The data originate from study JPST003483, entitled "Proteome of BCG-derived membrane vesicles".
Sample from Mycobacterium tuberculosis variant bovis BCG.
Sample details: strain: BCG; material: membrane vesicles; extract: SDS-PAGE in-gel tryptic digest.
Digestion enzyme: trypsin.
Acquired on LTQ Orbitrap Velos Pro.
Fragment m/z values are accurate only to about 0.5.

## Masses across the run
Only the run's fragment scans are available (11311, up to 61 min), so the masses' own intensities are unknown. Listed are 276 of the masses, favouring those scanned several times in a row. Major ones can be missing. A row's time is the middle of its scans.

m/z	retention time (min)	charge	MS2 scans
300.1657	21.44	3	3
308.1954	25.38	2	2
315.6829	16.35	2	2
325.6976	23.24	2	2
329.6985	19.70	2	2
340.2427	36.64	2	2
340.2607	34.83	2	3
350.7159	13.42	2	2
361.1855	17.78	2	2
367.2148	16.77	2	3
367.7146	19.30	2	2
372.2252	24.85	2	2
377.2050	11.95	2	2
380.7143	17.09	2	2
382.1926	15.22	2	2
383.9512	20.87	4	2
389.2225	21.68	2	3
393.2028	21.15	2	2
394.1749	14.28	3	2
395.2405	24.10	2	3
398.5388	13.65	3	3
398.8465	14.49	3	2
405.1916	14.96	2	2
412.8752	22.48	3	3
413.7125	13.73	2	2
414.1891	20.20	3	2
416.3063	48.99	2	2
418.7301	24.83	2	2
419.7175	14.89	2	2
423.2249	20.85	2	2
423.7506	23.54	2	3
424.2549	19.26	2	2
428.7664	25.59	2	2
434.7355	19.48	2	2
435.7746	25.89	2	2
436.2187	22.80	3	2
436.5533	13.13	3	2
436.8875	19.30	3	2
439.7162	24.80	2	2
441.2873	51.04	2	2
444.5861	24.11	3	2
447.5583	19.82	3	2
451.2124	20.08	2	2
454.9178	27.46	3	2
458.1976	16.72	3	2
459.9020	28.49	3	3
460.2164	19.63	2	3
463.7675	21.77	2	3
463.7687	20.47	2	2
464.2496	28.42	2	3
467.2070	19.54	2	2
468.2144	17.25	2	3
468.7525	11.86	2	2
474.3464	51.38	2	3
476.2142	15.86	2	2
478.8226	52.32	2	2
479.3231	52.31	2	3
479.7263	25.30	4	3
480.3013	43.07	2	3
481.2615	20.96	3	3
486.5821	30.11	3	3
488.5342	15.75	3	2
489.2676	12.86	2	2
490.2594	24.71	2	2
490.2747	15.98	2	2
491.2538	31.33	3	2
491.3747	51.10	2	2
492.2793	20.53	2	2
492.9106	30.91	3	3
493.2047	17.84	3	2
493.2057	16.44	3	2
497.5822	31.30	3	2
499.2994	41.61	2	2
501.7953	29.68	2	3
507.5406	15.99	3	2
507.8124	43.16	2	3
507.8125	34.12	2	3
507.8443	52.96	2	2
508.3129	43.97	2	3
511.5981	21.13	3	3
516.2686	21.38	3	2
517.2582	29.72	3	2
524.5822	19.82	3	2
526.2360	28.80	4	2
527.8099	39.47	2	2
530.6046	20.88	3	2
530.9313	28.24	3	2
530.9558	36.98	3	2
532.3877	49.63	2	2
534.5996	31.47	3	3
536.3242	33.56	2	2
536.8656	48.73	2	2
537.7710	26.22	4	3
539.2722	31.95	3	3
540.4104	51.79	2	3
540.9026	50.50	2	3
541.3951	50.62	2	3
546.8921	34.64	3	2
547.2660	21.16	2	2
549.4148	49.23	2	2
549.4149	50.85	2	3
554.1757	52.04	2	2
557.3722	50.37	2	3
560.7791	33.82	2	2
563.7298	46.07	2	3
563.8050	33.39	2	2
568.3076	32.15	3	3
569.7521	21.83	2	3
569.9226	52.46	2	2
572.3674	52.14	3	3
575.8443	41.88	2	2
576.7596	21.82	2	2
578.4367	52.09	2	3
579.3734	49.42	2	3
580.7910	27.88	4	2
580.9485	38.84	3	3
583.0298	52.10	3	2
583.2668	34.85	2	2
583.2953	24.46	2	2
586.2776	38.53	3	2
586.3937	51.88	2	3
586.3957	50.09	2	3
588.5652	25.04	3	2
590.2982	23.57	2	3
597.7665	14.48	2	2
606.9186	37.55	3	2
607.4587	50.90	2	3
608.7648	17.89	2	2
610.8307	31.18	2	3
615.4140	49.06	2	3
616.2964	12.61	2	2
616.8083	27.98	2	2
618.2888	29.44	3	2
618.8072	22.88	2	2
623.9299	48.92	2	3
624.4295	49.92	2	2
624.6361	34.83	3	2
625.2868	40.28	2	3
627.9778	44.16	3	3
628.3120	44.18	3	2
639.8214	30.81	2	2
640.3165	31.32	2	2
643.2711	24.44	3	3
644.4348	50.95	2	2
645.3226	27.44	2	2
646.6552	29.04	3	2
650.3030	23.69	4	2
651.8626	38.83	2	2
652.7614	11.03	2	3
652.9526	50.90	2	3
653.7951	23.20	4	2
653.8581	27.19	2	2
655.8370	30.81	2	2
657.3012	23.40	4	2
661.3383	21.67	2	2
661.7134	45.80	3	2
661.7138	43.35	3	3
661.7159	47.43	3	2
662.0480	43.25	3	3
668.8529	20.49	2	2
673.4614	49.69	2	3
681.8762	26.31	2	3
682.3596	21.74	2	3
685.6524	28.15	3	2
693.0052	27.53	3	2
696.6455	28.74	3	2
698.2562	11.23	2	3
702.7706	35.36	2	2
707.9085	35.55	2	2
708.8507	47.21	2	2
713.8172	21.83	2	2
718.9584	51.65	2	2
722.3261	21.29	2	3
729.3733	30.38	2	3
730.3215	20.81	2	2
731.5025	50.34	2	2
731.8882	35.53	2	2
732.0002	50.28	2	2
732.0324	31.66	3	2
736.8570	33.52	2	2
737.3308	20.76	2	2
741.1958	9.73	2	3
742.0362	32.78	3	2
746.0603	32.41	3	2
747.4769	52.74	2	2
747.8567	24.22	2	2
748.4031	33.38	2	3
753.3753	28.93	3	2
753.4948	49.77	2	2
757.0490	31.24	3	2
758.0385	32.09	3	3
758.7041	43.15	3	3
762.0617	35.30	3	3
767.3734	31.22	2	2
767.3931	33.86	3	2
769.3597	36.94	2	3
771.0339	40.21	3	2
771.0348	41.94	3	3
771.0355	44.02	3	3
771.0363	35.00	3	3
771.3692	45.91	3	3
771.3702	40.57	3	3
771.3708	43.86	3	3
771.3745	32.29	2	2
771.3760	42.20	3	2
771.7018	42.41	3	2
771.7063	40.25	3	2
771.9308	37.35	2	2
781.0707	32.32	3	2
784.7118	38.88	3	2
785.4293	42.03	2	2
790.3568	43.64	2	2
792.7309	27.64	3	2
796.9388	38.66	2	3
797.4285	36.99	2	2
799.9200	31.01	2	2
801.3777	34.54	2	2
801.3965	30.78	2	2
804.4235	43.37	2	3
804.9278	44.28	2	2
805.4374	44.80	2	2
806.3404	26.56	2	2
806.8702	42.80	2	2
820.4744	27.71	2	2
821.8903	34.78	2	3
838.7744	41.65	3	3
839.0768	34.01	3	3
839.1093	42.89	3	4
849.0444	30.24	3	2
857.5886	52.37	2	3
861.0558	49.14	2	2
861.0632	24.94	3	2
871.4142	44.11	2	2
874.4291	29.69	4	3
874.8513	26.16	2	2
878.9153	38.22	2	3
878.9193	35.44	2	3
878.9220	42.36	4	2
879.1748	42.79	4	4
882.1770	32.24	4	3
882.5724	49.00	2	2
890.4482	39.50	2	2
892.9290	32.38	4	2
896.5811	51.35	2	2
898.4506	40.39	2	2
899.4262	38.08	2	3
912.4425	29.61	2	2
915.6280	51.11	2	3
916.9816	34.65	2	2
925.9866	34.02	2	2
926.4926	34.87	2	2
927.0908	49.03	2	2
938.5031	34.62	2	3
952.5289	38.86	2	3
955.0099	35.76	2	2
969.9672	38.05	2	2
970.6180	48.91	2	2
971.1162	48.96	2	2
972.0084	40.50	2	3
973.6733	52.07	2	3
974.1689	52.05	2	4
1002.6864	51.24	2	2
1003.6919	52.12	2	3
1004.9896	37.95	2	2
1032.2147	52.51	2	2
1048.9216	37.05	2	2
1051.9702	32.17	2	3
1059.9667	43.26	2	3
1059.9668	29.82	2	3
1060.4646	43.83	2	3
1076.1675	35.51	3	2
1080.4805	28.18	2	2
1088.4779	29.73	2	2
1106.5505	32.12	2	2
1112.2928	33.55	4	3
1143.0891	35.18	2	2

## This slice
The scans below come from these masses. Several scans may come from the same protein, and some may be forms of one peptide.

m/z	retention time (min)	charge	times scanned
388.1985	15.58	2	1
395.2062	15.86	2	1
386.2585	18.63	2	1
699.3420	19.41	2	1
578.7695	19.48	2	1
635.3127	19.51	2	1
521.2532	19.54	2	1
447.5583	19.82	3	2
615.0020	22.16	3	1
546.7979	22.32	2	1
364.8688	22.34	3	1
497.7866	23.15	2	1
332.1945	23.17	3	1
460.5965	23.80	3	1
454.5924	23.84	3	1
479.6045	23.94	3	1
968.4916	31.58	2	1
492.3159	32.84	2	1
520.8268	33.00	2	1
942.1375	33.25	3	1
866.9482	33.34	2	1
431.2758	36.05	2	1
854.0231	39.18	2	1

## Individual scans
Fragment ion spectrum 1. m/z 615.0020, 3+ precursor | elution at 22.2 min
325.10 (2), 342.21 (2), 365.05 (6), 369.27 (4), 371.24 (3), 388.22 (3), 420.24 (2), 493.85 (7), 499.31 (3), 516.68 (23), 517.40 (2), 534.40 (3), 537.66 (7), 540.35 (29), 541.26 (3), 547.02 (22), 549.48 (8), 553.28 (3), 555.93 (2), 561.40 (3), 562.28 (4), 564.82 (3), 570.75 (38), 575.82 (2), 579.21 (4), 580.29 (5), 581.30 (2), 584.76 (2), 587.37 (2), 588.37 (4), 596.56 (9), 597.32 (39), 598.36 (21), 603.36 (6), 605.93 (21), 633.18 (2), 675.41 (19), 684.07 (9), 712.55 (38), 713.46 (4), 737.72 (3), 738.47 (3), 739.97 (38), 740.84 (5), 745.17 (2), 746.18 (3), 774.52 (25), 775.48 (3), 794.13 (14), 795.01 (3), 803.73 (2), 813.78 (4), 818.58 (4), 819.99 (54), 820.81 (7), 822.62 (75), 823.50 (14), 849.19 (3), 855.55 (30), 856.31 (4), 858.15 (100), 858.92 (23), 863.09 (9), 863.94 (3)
Candidate peptides: {"KAGYGGVIGVGQGSSRPPR": "99%"}
Protein: Probable cytosol aminopeptidase (pepA, P9WHT3)
Fragment assignments:
* 369.27 = y3
* 605.93 = y12^2
* 684.07 = y14^2
* 712.55 = y15^2
* 794.13 = y16^2
* 822.62 = y17^2
* 858.15 = y18^2
* 420.24 = b4
* 534.40 = b6
* 540.35 = y11-H2O^2

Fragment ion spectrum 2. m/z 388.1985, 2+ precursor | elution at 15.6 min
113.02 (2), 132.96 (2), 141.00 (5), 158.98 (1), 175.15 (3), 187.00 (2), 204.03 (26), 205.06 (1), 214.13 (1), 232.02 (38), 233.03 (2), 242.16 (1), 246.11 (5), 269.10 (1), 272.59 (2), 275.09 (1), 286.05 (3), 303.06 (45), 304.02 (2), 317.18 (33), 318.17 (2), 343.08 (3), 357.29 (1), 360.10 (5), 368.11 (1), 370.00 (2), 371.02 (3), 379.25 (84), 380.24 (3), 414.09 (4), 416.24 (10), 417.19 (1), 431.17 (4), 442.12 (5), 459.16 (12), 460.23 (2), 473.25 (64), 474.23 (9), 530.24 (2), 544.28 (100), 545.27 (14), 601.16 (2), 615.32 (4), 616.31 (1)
Candidate peptides: {"C[Carbamidomethyl]AAGVAAR": "99%"}
Protein: Probable cytosol aminopeptidase (pepA, P9WHT3)
Fragment assignments:
* 175.15 = y1
* 246.11 = y2
* 317.18 = y3
* 416.24 = y4
* 473.25 = y5
* 544.28 = y6
* 615.32 = y7
* 232.02 = b2
* 303.06 = b3
* 360.10 = b4
* 459.16 = b5
* 530.24 = b6
* 286.05 = b3-NH3
* 343.08 = b4-NH3
* 442.12 = b5-NH3
* 132.96 = a1
* 204.03 = a2
* 431.17 = a5
* 379.25 = precursor-H2O^2
* 417.19 = y4 M+1
* 460.23 = b5 M+1
* 474.23 = y5 M+1
* 545.27 = y6 M+1
* 616.31 = y7 M+1

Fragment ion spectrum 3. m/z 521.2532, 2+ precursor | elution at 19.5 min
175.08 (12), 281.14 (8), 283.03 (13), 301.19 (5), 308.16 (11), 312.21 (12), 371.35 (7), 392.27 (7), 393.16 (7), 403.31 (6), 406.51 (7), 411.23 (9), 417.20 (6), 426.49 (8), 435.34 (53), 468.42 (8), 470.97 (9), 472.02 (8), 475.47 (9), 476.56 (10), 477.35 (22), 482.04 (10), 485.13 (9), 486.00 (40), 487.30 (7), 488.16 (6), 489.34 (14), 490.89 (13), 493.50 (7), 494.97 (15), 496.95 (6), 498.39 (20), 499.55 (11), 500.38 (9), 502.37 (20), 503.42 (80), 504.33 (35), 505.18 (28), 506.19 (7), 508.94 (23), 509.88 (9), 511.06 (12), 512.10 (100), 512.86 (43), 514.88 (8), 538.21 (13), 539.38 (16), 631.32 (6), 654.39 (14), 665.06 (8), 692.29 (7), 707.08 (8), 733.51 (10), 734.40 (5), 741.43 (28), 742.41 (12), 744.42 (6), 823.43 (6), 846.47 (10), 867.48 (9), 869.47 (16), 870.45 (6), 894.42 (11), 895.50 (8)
Candidate peptides: {"ATGASDQVHR": "90%"}
Protein: Probable cytosol aminopeptidase (pepA, P9WHT3)
Fragment assignments:
* 175.08 = y1
* 312.21 = y2
* 411.23 = y3
* 539.38 = y4
* 654.39 = y5
* 741.43 = y6
* 869.47 = y8
* 435.34 = y8^2
* 486.00 = y9^2
* 301.19 = b4
* 503.42 = b6
* 631.32 = b7
* 867.48 = b9
* 512.10 = precursor-H2O^2
* 504.33 = b6 M+1
* 742.41 = y6 M+1
* 870.45 = y8 M+1

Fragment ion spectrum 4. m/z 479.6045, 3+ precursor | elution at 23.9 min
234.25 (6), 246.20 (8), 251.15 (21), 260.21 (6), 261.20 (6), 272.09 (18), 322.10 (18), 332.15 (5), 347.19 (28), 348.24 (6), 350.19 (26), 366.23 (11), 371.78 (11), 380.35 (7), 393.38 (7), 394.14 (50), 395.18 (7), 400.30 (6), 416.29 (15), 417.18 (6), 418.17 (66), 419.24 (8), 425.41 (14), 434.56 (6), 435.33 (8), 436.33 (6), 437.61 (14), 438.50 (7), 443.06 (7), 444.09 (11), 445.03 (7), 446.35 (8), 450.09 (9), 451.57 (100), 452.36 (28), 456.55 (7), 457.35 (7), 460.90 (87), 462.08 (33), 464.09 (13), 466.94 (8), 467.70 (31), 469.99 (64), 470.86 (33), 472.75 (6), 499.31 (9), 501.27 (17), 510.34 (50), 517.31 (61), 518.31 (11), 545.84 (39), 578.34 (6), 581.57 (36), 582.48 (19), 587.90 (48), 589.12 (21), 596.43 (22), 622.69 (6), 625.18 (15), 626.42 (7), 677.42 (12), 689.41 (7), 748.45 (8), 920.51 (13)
Candidate peptides: no reliable match

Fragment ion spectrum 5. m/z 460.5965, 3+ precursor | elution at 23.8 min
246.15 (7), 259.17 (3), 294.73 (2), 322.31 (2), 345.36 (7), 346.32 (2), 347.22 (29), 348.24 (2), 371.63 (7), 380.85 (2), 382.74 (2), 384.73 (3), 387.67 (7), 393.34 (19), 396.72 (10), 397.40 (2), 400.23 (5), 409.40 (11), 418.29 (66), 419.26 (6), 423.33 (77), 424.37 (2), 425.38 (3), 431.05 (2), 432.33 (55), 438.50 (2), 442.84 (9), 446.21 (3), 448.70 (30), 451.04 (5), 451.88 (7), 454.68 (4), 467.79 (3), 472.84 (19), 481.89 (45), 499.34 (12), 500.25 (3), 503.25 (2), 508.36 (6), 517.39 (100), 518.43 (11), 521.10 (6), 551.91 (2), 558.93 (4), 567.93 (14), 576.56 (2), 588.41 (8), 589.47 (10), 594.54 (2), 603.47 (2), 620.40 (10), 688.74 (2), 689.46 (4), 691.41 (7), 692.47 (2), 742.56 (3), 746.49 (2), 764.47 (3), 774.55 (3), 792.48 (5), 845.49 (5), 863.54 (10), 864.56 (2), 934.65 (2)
Candidate peptides: {"ALHGAAVATAVATAR": "99%"}
Protein: Probable cytosol aminopeptidase (pepA, P9WHT3)
Fragment assignments:
* 246.15 = y2
* 347.22 = y3
* 418.29 = y4
* 517.39 = y5
* 259.17 = y5^2
* 588.41 = y6
* 689.46 = y7
* 345.36 = y7^2
* 380.85 = y8^2
* 322.31 = b3
* 620.40 = b7
* 691.41 = b8
* 792.48 = b9
* 396.72 = b9^2
* 863.54 = b10
* 432.33 = b10^2
* 481.89 = b11^2
* 567.93 = b13^2
* 400.23 = y4-H2O
* 499.34 = y5-H2O
* 589.47 = y13-H2O^2
* 845.49 = b10-H2O
* 423.33 = b10-H2O^2
* 472.84 = b11-H2O^2
* 419.26 = y4 M+1
* 500.25 = y5-H2O M+1
* 518.43 = y5 M+1
* 692.47 = b8 M+1
* 864.56 = b10 M+1

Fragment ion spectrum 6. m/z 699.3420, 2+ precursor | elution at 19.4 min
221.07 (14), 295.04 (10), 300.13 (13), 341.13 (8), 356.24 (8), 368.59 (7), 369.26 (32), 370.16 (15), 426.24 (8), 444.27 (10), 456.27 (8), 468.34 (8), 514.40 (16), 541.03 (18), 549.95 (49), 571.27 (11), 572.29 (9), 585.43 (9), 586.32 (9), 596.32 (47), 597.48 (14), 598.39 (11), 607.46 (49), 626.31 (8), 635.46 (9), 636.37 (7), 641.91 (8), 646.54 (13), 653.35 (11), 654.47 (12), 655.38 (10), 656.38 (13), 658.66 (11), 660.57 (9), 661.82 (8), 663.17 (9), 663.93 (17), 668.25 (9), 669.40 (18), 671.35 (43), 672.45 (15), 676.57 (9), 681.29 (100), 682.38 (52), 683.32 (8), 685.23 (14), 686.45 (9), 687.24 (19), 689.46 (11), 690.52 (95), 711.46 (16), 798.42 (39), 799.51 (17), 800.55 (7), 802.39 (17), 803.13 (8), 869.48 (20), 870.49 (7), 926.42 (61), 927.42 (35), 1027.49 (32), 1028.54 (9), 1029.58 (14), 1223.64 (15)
Candidate peptides: {"ALDATGASDQVH[Carbamidomethyl]R": "90%"}
Protein: Probable cytosol aminopeptidase (pepA, P9WHT3)
Fragment assignments:
* 369.26 = y2
* 468.34 = y3
* 596.32 = y4
* 711.46 = y5
* 798.42 = y6
* 869.48 = y7
* 926.42 = y8
* 1027.49 = y9
* 514.40 = y9^2
* 549.95 = y10^2
* 607.46 = y11^2
* 663.93 = y12^2
* 300.13 = b3
* 687.24 = b8
* 802.39 = b9
* 1029.58 = b11
* 1223.64 = b12
* 426.24 = y7-H2O^2
* 669.40 = b8-H2O
* 444.27 = a5
* 690.52 = precursor-H2O^2
* 597.48 = y4 M+1
* 799.51 = y6 M+1
* 870.49 = y7 M+1
* 927.42 = y8 M+1
* 1028.54 = y9 M+1

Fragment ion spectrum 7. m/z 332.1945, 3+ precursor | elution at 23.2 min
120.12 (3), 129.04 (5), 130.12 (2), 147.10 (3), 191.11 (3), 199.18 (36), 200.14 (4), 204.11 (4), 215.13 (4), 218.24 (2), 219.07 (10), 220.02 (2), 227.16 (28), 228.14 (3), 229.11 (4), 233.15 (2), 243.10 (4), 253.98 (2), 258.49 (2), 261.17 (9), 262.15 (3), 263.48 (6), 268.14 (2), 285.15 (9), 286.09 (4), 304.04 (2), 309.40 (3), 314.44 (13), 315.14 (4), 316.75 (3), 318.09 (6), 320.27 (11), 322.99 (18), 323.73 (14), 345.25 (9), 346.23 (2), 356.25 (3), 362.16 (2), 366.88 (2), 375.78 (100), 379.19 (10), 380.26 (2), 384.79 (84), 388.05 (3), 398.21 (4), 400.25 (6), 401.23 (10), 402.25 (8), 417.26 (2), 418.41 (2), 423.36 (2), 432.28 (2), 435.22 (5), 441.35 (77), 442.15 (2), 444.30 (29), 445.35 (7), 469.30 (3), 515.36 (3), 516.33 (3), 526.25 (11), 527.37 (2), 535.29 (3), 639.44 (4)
Candidate peptides: {"ILELGAGHGK": "98%"}
Protein: Class I SAM-dependent methyltransferase (A4S10_02081, A0A0E8NSJ5)
Fragment assignments:
* 147.10 = y1
* 204.11 = y2
* 398.21 = y4
* 639.44 = y7
* 320.27 = y7^2
* 384.79 = y8^2
* 441.35 = y9^2
* 227.16 = b2
* 356.25 = b3
* 375.78 = y8-H2O^2
* 199.18 = a2
* 526.25 = y6 or b5

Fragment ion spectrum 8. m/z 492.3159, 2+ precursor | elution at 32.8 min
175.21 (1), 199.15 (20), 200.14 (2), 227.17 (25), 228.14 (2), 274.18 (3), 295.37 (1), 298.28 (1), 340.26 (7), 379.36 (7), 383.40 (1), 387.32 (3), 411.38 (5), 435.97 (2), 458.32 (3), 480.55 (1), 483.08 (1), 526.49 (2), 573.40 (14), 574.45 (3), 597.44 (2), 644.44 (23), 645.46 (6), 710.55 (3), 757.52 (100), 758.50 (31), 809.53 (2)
Candidate peptides: {"LILADAIVR": "99%"}
Protein: Probable cytosol aminopeptidase (pepA, P9WHT3)
Fragment assignments:
* 175.21 = y1
* 274.18 = y2
* 387.32 = y3
* 458.32 = y4
* 573.40 = y5
* 644.44 = y6
* 757.52 = y7
* 379.36 = y7^2
* 227.17 = b2
* 340.26 = b3
* 411.38 = b4
* 597.44 = b6
* 710.55 = b7
* 809.53 = b8
* 199.15 = a2
* 574.45 = y5 M+1
* 645.46 = y6 M+1
* 758.50 = y7 M+1

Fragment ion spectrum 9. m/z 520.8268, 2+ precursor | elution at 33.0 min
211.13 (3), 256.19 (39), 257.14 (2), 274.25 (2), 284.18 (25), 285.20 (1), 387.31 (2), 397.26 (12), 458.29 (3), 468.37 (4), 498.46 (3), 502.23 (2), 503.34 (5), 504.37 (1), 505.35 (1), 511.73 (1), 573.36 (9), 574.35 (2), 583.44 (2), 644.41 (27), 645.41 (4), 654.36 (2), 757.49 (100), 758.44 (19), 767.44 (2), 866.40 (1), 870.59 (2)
Relative to scan 8, the neutral mass is about 57.02 Da heavier. Recurring here: scan 8's y2, y3, y4, y5, y6 and y7. Shifted by that mass: that scan's b2 to 284.18, b3 to 397.26, b4 to 468.37, b7 to 767.44.
Candidate peptides: {"[Carbamidomethyl]-LILADAIVR": "85%"}
Protein: Probable cytosol aminopeptidase (pepA, P9WHT3)
Fragment assignments:
* 274.25 = y2
* 387.31 = y3
* 458.29 = y4
* 573.36 = y5
* 644.41 = y6
* 757.49 = y7
* 870.59 = y8
* 284.18 = b2
* 397.26 = b3
* 468.37 = b4
* 583.44 = b5
* 767.44 = b7
* 256.19 = a2
* 574.35 = y5 M+1
* 645.41 = y6 M+1
* 758.44 = y7 M+1

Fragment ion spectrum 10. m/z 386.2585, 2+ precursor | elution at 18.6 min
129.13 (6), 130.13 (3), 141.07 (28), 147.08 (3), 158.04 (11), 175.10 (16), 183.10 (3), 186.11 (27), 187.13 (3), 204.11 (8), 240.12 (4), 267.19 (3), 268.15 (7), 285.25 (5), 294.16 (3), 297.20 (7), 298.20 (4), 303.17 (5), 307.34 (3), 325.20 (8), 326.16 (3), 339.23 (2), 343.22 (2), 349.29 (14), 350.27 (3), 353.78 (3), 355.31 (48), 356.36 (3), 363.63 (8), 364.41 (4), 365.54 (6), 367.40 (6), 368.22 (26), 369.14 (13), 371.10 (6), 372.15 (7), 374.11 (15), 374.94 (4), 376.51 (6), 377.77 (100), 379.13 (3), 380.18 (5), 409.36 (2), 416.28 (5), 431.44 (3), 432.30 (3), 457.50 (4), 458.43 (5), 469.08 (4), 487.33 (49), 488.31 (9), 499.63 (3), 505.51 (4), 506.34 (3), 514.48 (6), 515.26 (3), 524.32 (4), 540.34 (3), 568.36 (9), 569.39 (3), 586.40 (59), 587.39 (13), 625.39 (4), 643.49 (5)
Candidate peptides: {"[Carbamidomethyl]-KVALVGK": "45%", "K[Carbamidomethyl]VALVGK": "45%"}
Localization is not certain.
Protein: Probable cytosol aminopeptidase (pepA, P9WHT3)
Fragment assignments (top candidate):
* 147.08 = y1
* 204.11 = y2
* 303.17 = y3
* 416.28 = y4
* 487.33 = y5
* 586.40 = y6
* 186.11 = b1
* 568.36 = b5
* 625.39 = b6
* 129.13 = y1-H2O
* 267.19 = b2-H2O
* 268.15 = b2-NH3
* 339.23 = b3-NH3
* 158.04 = a1
* 488.31 = y5 M+1
* 587.39 = y6 M+1

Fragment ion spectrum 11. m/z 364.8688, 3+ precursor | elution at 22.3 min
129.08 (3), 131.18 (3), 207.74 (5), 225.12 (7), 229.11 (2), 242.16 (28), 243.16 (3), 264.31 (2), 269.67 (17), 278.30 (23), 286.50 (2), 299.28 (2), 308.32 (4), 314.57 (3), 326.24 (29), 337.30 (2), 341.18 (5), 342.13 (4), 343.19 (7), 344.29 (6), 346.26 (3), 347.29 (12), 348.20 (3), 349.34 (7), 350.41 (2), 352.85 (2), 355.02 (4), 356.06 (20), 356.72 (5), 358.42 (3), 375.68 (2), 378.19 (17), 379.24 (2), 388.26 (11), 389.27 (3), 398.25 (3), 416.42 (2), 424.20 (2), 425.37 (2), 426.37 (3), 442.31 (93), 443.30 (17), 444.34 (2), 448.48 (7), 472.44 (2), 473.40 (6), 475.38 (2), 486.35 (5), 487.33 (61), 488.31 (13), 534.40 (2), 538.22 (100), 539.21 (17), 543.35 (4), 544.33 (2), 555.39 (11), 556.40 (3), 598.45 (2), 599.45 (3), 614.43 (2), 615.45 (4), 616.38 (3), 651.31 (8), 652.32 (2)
Candidate peptides: {"KITVLC[Carbamidomethyl]C[Carbamidomethyl]AK": "99%"}
Protein: Probable cytosol aminopeptidase (pepA, P9WHT3)
Fragment assignments:
* 378.19 = y3
* 538.22 = y4
* 651.31 = y5
* 375.68 = y6^2
* 242.16 = b2
* 343.19 = b3
* 442.31 = b4
* 555.39 = b5
* 278.30 = b5^2
* 129.08 = y1-H2O
* 225.12 = b2-NH3
* 326.24 = y5^2 or b3-NH3
* 379.24 = y3 M+1
* 443.30 = b4 M+1
* 539.21 = y4 M+1
* 556.40 = b5 M+1
* 652.32 = y5 M+1

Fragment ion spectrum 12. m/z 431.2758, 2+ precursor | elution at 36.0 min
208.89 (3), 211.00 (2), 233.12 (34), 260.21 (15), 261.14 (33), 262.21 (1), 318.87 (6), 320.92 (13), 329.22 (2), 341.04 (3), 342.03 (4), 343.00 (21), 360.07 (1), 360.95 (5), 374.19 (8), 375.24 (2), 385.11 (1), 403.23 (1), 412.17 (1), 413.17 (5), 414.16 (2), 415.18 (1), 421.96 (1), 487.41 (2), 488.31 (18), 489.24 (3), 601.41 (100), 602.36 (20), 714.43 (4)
Candidate peptides: {"FLIIDLK": "99%"}
Protein: Class I SAM-dependent methyltransferase (A4S10_02081, A0A0E8NSJ5)
Fragment assignments:
* 260.21 = y2
* 488.31 = y4
* 601.41 = y5
* 714.43 = y6
* 261.14 = b2
* 374.19 = b3
* 233.12 = a2
* 489.24 = y4 M+1

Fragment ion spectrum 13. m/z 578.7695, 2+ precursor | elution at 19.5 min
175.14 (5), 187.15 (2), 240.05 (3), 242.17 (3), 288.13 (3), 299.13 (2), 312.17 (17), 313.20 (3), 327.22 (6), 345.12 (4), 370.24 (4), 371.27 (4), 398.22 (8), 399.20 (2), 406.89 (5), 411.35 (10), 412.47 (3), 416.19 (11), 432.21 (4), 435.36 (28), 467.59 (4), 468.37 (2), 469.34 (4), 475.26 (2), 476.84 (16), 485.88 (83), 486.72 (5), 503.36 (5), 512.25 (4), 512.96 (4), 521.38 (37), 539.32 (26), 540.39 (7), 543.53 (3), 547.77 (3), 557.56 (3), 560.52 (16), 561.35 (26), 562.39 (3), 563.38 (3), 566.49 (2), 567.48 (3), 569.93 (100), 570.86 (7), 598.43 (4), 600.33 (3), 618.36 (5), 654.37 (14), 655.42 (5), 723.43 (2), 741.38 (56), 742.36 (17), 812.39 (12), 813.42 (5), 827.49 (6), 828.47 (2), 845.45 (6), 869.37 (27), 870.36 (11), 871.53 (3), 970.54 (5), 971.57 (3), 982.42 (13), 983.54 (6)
Against scan 3, this peptide measures about 115.03 Da heavier. The peaks in common include scan 3's y2, y3, y4, y5, y6, y8, y8^2 and y9^2. Shifted by that mass: that scan's b4 to 416.19 (b5 here), b6 to 618.36 (b7 here), b9 to 982.42 (b10 here).
Candidate peptides: {"DATGASDQVHR": "99%"}
Protein: Probable cytosol aminopeptidase (pepA, P9WHT3)
Fragment assignments:
* 175.14 = y1
* 312.17 = y2
* 411.35 = y3
* 539.32 = y4
* 654.37 = y5
* 741.38 = y6
* 812.39 = y7
* 869.37 = y8
* 435.36 = y8^2
* 970.54 = y9
* 485.88 = y9^2
* 187.15 = b2
* 288.13 = b3
* 345.12 = b4
* 416.19 = b5
* 503.36 = b6
* 618.36 = b7
* 845.45 = b9
* 982.42 = b10
* 723.43 = y6-H2O
* 476.84 = y9-H2O^2
* 327.22 = b4-H2O
* 398.22 = b5-H2O
* 600.33 = b7-H2O
* 475.26 = a6
* 521.38 = y10^2 or y4-H2O
* 569.93 = precursor-H2O^2
* 399.20 = b5-H2O M+1
* 412.47 = y3 M+1
* 540.39 = y4 M+1
* 655.42 = y5 M+1
* 742.36 = y6 M+1
* 813.42 = y7 M+1
* 870.36 = y8 M+1
* 971.57 = y9 M+1
* 983.54 = b10 M+1

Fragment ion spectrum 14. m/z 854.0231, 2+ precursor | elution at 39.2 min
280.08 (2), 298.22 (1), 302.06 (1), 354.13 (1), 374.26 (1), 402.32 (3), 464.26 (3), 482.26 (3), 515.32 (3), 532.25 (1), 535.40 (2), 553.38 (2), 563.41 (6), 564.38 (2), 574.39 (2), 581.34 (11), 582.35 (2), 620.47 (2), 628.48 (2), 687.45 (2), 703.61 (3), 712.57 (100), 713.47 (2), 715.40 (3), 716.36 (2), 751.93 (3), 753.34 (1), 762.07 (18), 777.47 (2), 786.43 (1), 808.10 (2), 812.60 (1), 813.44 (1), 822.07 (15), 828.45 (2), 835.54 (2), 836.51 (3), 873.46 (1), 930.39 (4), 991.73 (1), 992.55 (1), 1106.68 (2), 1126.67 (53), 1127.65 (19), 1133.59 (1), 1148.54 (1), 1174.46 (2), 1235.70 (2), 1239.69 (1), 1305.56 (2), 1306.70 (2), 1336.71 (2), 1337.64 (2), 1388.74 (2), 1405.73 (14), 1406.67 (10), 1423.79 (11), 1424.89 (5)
Candidate peptides: {"LAVPSLPVGSVLTVGLGK": "99%"}
Protein: Probable cytosol aminopeptidase (pepA, P9WHT3)
Fragment assignments:
* 930.39 = y10
* 515.32 = y11^2
* 1126.67 = y12
* 620.47 = y13^2
* 1423.79 = y15
* 712.57 = y15^2
* 762.07 = y16^2
* 581.34 = b6
* 777.47 = b8
* 1405.73 = y15-H2O
* 703.61 = y15-H2O^2
* 563.41 = b6-H2O
* 564.38 = b6-H2O M+1
* 582.35 = b6 M+1
* 1127.65 = y12 M+1
* 1406.67 = y15-H2O M+1
* 1424.89 = y15 M+1

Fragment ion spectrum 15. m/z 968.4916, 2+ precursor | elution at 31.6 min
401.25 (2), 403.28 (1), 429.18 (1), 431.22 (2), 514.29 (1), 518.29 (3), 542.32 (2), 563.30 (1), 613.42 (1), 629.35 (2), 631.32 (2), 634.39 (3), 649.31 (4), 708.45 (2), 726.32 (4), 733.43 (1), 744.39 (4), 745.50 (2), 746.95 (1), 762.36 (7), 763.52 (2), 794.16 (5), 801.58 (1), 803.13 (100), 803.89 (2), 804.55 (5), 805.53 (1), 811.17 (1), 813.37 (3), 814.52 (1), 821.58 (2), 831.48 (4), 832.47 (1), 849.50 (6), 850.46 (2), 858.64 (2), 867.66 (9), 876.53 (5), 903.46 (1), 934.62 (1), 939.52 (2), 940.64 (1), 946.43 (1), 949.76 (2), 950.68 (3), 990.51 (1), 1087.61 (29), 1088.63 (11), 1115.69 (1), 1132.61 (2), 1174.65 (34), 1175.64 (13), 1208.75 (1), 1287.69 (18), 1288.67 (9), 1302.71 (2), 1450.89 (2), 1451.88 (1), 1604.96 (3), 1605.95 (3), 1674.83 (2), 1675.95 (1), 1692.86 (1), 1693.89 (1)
Candidate peptides: {"TTEPGYLSPSVAVATSMPK": "99%"}
Protein: Probable cytosol aminopeptidase (pepA, P9WHT3)
Fragment assignments:
* 563.30 = y5
* 634.39 = y6
* 733.43 = y7
* 804.55 = y8
* 1087.61 = y11
* 1174.65 = y12
* 1287.69 = y13
* 1604.96 = y16
* 803.13 = y16^2
* 867.66 = y17^2
* 649.31 = b6
* 762.36 = b7
* 849.50 = b8
* 1132.61 = b11
* 1302.71 = b13
* 1692.86 = b17
* 794.16 = y16-H2O^2
* 631.32 = b6-H2O
* 744.39 = b7-H2O
* 831.48 = b8-H2O
* 1674.83 = b17-H2O
* 745.50 = b7-H2O M+1
* 763.52 = b7 M+1
* 805.53 = y8 M+1
* 832.47 = b8-H2O M+1
* 850.46 = b8 M+1
* 1088.63 = y11 M+1
* 1175.64 = y12 M+1
* 1288.67 = y13 M+1
* 1605.95 = y16 M+1
* 1675.95 = b17-H2O M+1

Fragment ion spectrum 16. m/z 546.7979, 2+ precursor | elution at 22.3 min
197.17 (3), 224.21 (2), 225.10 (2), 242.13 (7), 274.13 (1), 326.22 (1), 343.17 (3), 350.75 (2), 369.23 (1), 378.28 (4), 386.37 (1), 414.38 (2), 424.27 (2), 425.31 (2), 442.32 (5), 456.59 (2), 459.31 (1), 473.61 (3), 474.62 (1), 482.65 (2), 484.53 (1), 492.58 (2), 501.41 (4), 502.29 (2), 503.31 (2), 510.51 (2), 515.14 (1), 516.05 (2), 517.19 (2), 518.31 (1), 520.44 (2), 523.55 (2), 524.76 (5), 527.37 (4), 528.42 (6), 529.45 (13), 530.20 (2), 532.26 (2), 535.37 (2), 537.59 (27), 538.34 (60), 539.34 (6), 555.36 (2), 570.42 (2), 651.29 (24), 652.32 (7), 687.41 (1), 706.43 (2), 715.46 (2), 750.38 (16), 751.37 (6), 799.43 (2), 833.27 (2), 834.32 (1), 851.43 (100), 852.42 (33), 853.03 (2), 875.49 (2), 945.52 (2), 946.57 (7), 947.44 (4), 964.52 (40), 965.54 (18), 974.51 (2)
Same neutral mass as scan 11, in a different charge state and at about the same time. The peaks in common include that scan's b2, b3, b4, b5, y3 and y5.
Candidate peptides: {"KITVLC[Carbamidomethyl]C[Carbamidomethyl]AK": "99%"}
Protein: Probable cytosol aminopeptidase (pepA, P9WHT3)
Fragment assignments:
* 378.28 = y3
* 651.29 = y5
* 750.38 = y6
* 851.43 = y7
* 964.52 = y8
* 242.13 = b2
* 343.17 = b3
* 442.32 = b4
* 555.36 = b5
* 875.49 = b7
* 225.10 = b2-NH3
* 424.27 = b4-H2O
* 414.38 = a4
* 527.37 = a5
* 537.59 = precursor-H2O^2
* 652.32 = y5 M+1
* 751.37 = y6 M+1
* 852.42 = y7 M+1
* 965.54 = y8 M+1

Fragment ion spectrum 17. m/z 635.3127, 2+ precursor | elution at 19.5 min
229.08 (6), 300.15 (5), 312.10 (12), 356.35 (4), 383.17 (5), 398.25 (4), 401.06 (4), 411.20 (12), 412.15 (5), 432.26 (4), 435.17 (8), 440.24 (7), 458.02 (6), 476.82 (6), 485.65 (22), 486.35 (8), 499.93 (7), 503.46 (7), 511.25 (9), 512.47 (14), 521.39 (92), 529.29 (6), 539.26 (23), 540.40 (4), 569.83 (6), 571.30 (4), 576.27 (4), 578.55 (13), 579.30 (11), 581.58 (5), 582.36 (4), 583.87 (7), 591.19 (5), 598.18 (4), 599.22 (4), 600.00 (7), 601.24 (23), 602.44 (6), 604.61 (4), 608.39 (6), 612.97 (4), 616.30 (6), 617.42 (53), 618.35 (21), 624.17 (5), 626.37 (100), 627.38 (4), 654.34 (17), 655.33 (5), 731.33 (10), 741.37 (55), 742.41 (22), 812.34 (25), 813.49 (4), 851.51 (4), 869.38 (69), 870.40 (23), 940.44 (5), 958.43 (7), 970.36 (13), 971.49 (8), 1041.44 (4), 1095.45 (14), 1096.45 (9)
Compared with scan 13, this peptide measures about 113.09 Da heavier. The peaks in common include scan 13's y4, y5, y6, y7, y8, y8^2, y9 and y9^2. Shifted by that mass: that scan's b2 to 300.15 (b3 here), b3 to 401.06 (b4 here), b5 to 529.29 (b6 here), b6 to 616.30 (b7 here), b7 to 731.33 (b8 here).
Candidate peptides: {"LDATGASDQVHR": "99%"}
Protein: Probable cytosol aminopeptidase (pepA, P9WHT3)
Fragment assignments:
* 312.10 = y2
* 411.20 = y3
* 539.26 = y4
* 654.34 = y5
* 741.37 = y6
* 812.34 = y7
* 869.38 = y8
* 435.17 = y8^2
* 970.36 = y9
* 485.65 = y9^2
* 1041.44 = y10
* 521.39 = y10^2
* 229.08 = b2
* 300.15 = b3
* 401.06 = b4
* 529.29 = b6
* 616.30 = b7
* 731.33 = b8
* 958.43 = b10
* 1095.45 = b11
* 383.17 = b4-H2O
* 440.24 = b5-H2O
* 511.25 = b6-H2O
* 598.18 = b7-H2O
* 940.44 = b10-H2O
* 626.37 = precursor-H2O^2
* 540.40 = y4 M+1
* 655.33 = y5 M+1
* 742.41 = y6 M+1
* 813.49 = y7 M+1
* 870.40 = y8 M+1
* 971.49 = y9 M+1
* 1096.45 = b11 M+1

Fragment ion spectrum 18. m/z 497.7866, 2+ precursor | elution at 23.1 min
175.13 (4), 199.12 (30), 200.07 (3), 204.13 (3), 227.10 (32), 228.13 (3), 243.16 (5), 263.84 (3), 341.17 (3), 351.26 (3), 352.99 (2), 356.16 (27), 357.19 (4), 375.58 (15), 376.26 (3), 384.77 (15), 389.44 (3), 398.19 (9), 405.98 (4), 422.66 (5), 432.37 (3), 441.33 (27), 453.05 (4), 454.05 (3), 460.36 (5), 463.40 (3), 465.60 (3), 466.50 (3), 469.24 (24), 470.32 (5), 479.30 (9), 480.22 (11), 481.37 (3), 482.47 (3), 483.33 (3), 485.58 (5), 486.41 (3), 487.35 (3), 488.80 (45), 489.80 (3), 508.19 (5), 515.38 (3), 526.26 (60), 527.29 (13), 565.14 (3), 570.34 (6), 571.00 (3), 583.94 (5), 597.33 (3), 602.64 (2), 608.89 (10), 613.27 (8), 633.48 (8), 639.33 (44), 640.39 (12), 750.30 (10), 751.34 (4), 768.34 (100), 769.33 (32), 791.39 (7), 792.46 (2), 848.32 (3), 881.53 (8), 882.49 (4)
Same neutral mass as scan 7, in a different charge state and at about the same time. Recurring here: that scan's b2, b3, y2, y4, y7 and y8^2.
Candidate peptides: {"ILELGAGHGK": "99%"}
Protein: Class I SAM-dependent methyltransferase (A4S10_02081, A0A0E8NSJ5)
Fragment assignments:
* 204.13 = y2
* 341.17 = y3
* 398.19 = y4
* 526.26 = y6
* 639.33 = y7
* 768.34 = y8
* 384.77 = y8^2
* 881.53 = y9
* 227.10 = b2
* 356.16 = b3
* 597.33 = b6
* 791.39 = b8
* 848.32 = b9
* 750.30 = y8-H2O
* 199.12 = a2
* 441.33 = y9^2 or a4
* 469.24 = y5 or b4
* 488.80 = precursor-H2O^2
* 357.19 = b3 M+1
* 527.29 = y6 M+1
* 640.39 = y7 M+1
* 769.33 = y8 M+1
* 792.46 = b8 M+1
* 882.49 = y9 M+1

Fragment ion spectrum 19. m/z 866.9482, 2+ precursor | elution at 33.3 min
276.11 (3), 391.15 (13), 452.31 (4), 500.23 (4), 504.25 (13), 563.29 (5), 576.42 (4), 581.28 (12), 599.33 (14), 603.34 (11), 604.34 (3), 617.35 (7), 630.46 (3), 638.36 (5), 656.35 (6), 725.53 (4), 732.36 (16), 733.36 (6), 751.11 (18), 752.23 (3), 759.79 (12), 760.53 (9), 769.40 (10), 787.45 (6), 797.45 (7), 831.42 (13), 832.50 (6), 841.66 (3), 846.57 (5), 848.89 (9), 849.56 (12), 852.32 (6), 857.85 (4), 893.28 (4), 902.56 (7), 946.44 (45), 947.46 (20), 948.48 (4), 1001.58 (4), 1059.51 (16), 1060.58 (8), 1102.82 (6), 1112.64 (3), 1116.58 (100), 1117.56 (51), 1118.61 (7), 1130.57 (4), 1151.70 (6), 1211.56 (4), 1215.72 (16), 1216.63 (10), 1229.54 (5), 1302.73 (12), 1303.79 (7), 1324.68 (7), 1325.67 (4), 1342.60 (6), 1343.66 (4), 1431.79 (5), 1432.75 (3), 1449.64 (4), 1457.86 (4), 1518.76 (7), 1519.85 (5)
Candidate peptides: {"TLSESVGLDVEVIDEK": "99%"}
Protein: Probable cytosol aminopeptidase (pepA, P9WHT3)
Fragment assignments:
* 276.11 = y2
* 391.15 = y3
* 504.25 = y4
* 603.34 = y5
* 732.36 = y6
* 831.42 = y7
* 946.44 = y8
* 1059.51 = y9
* 1116.58 = y10
* 1215.72 = y11
* 1302.73 = y12
* 1431.79 = y13
* 1518.76 = y14
* 759.79 = y14^2
* 617.35 = b6
* 787.45 = b8
* 902.56 = b9
* 1001.58 = b10
* 1130.57 = b11
* 1229.54 = b12
* 1342.60 = b13
* 1457.86 = b14
* 751.11 = y14-H2O^2
* 500.23 = b5-H2O
* 599.33 = b6-H2O
* 656.35 = b7-H2O
* 769.40 = b8-H2O
* 1112.64 = b11-H2O
* 1211.56 = b12-H2O
* 1324.68 = b13-H2O
* 604.34 = y5 M+1
* 733.36 = y6 M+1
* 832.50 = y7 M+1
* 947.46 = y8 M+1
* 1060.58 = y9 M+1
* 1117.56 = y10 M+1
* 1216.63 = y11 M+1
* 1303.79 = y12 M+1
* 1325.67 = b13-H2O M+1
* 1343.66 = b13 M+1
* 1432.75 = y13 M+1
* 1519.85 = y14 M+1

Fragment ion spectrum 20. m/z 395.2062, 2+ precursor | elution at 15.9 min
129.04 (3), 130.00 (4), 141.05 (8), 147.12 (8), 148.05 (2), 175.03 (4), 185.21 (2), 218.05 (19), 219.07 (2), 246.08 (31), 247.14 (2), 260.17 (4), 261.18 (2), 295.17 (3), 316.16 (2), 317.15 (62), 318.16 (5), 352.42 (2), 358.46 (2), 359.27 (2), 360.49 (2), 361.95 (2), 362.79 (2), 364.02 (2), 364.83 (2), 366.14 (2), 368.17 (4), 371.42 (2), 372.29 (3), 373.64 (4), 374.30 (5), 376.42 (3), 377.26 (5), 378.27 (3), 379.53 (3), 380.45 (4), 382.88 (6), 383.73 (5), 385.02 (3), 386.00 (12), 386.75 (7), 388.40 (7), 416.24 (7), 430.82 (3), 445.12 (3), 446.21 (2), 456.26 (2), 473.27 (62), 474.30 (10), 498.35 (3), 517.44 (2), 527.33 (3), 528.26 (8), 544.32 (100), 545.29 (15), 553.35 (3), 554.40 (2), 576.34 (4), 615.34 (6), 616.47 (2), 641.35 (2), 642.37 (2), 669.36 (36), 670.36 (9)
Compared with scan 2, this peptide measures about 14.02 Da heavier. Recurring here: scan 2's y1, y4, y5 and y6.
Candidate peptides: {"C[Propionamide]AAGVAAR": "70%"}
Protein: Probable cytosol aminopeptidase (pepA, P9WHT3), if the peptide is right
Fragment assignments:
* 175.03 = y1
* 416.24 = y4
* 473.27 = y5
* 544.32 = y6
* 527.33 = y6-NH3
* 147.12 = a1
* 218.05 = a2
* 246.08 = b2 or y2
* 317.15 = y3 or b3
* 386.00 = precursor-H2O^2
* 474.30 = y5 M+1
* 545.29 = y6 M+1

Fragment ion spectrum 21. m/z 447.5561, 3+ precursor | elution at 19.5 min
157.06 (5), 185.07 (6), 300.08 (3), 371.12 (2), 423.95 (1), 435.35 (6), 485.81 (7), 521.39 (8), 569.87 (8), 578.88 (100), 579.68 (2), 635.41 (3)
Relative to scan 6, this peptide measures about 57.02 Da lighter. Shared peaks include scan 6's b3. Shifted by that mass, divided by the ion's charge: that scan's y9^2 to 485.81, y11^2 to 578.88, y12^2 to 635.41.
Candidate peptides: {"ALDATGASDQVHR": "99%"}
Protein: Probable cytosol aminopeptidase (pepA, P9WHT3)
Fragment assignments:
* 435.35 = y8^2
* 485.81 = y9^2
* 578.88 = y11^2
* 635.41 = y12^2
* 185.07 = b2
* 300.08 = b3
* 371.12 = b4
* 569.87 = y11-H2O^2

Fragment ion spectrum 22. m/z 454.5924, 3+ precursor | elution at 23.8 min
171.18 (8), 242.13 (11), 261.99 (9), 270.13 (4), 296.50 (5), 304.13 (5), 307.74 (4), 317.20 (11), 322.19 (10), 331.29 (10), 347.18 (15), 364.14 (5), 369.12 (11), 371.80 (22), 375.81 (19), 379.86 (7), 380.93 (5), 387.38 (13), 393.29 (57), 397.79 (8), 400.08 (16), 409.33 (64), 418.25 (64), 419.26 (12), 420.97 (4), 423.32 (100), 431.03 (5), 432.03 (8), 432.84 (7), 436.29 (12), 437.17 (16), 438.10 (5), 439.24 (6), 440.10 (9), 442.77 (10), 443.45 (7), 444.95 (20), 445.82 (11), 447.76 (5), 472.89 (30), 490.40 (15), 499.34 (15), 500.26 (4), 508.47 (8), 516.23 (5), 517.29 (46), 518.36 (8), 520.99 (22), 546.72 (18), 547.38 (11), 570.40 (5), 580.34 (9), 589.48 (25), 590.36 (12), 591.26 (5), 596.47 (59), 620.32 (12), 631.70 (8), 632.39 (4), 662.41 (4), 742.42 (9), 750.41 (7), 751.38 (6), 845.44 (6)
Relative to scan 5, this peptide measures about 18.01 Da lighter. The peaks in common include scan 5's b3, b7, y3, y4 and y5. Moved by the same mass, divided by the ion's charge: that scan's b10 to 845.44, b10^2 to 423.32, b11^2 to 472.89, y8^2 to 371.80.
Candidate peptides: {"ALHGAAVAT[Dehydrated]AVATAR": "85%"}
Protein: Probable cytosol aminopeptidase (pepA, P9WHT3)
Fragment assignments:
* 347.18 = y3
* 418.25 = y4
* 517.29 = y5
* 742.42 = y8
* 371.80 = y8^2
* 520.99 = y12^2
* 589.48 = y13^2
* 393.29 = y13^3
* 322.19 = b3
* 620.32 = b7
* 845.44 = b10
* 423.32 = b10^2
* 472.89 = b11^2
* 508.47 = b12^2
* 570.40 = y6-H2O
* 447.76 = y10-H2O^2
* 580.34 = y13-H2O^2
* 304.13 = b3-H2O
* 499.34 = b12-H2O^2 or y5-H2O
* 419.26 = y4 M+1
* 518.36 = y5 M+1

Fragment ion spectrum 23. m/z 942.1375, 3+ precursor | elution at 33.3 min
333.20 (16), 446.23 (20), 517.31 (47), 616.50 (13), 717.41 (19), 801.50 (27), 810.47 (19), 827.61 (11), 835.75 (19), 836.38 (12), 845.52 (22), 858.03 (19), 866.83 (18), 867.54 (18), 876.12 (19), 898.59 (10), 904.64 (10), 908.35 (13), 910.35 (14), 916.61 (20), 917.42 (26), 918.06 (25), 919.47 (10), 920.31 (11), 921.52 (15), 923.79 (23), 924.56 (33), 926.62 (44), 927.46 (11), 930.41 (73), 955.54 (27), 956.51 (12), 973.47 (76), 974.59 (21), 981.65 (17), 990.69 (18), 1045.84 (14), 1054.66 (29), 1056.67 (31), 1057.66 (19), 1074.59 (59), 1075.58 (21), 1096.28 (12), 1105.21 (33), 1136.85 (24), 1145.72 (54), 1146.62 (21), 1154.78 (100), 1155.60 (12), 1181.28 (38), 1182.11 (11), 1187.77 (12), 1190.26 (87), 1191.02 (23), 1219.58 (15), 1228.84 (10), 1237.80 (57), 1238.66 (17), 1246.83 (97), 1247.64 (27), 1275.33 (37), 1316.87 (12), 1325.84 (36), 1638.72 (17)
Candidate peptides: {"AC[Carbamidomethyl]EDKPDYLIE[Methyl]TSTLTGAQTVALGTR": "50%", "AC[Carbamidomethyl]E[Methyl]DKPDYLIETSTLTGAQTVALGTR": "20%", "AC[Carbamidomethyl]EDK[Methyl]PDYLIETSTLTGAQTVALGTR": "5%"}
Localization is not certain.
Protein: Probable cytosol aminopeptidase (pepA, P9WHT3), if the peptide is right
Fragment assignments (top candidate):
* 333.20 = y3
* 446.23 = y4
* 517.31 = y5
* 616.50 = y6
* 717.41 = y7
* 845.52 = y8
* 916.61 = y9
* 973.47 = y10
* 1074.59 = y11
* 1187.77 = y12
* 923.79 = y18^2
* 876.12 = b15^2
* 926.62 = b16^2
* 990.69 = b18^2
* 1054.66 = b19^2
* 1105.21 = b20^2
* 1154.78 = b21^2
* 1190.26 = b22^2
* 1246.83 = b23^2
* 1275.33 = b24^2
* 1325.84 = b25^2
* 898.59 = y9-H2O
* 801.50 = y16-H2O^2
* 858.03 = y17-H2O^2
* 917.42 = b16-H2O^2
* 981.65 = b18-H2O^2
* 1096.28 = b20-H2O^2
* 1145.72 = b21-H2O^2
* 1181.28 = b22-H2O^2
* 1237.80 = b23-H2O^2
* 1316.87 = b25-H2O^2
* 810.47 = y16^2 or b14-H2O^2
* 866.83 = y17^2 or b15-H2O^2
* 974.59 = y10 M+1
* 1075.58 = y11 M+1

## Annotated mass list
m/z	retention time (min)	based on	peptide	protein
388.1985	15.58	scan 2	C[Carbamidomethyl]AAGVAAR	pepA
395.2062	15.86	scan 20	C[Propionamide]AAGVAAR (uncertain)	pepA, if the peptide is right
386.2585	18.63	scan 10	[Carbamidomethyl]-KVALVGK (site uncertain)	pepA
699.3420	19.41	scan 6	ALDATGASDQVH[Carbamidomethyl]R	pepA
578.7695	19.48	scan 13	DATGASDQVHR	pepA
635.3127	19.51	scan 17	LDATGASDQVHR	pepA
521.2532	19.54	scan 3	ATGASDQVHR	pepA
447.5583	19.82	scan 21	ALDATGASDQVHR	pepA
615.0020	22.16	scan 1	KAGYGGVIGVGQGSSRPPR	pepA
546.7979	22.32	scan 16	KITVLC[Carbamidomethyl]C[Carbamidomethyl]AK	pepA
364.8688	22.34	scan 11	KITVLC[Carbamidomethyl]C[Carbamidomethyl]AK	pepA
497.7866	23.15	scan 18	ILELGAGHGK	Class I SAM-dependent methyltransferase (A0A0E8NSJ5)
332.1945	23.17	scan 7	ILELGAGHGK	Class I SAM-dependent methyltransferase (A0A0E8NSJ5)
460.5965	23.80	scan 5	ALHGAAVATAVATAR	pepA
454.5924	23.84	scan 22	ALHGAAVAT[Dehydrated]AVATAR	pepA
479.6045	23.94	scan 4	not assigned	-
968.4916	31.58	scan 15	TTEPGYLSPSVAVATSMPK	pepA
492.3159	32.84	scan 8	LILADAIVR	pepA
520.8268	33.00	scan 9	[Carbamidomethyl]-LILADAIVR	pepA
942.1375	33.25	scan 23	AC[Carbamidomethyl]EDKPDYLIE[Methyl]TSTLTGAQTVALGTR (only a guess)	pepA, if the peptide is right
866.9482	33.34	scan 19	TLSESVGLDVEVIDEK	pepA
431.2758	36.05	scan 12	FLIIDLK	Class I SAM-dependent methyltransferase (A0A0E8NSJ5)
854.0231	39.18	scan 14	LAVPSLPVGSVLTVGLGK	pepA

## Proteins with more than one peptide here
- Scans 1, 2, 3, 5, 6, 8, 9, 10, 11, 13, 14, 15, 16, 17, 19, 21 and 22: 13 peptides of Probable cytosol aminopeptidase (pepA, P9WHT3). These scans cover residues 2-20, 66-96, 108-115, 167-175, 181-195, 216-231, 235-253, 273-279 and 366-374 of its 515 residues. Scans 20 and 23 may belong here too.
- Scans 7, 12 and 18: 2 peptides of Class I SAM-dependent methyltransferase (A4S10_02081, A0A0E8NSJ5). These scans cover residues 82-91 and 177-183 of its 282 residues.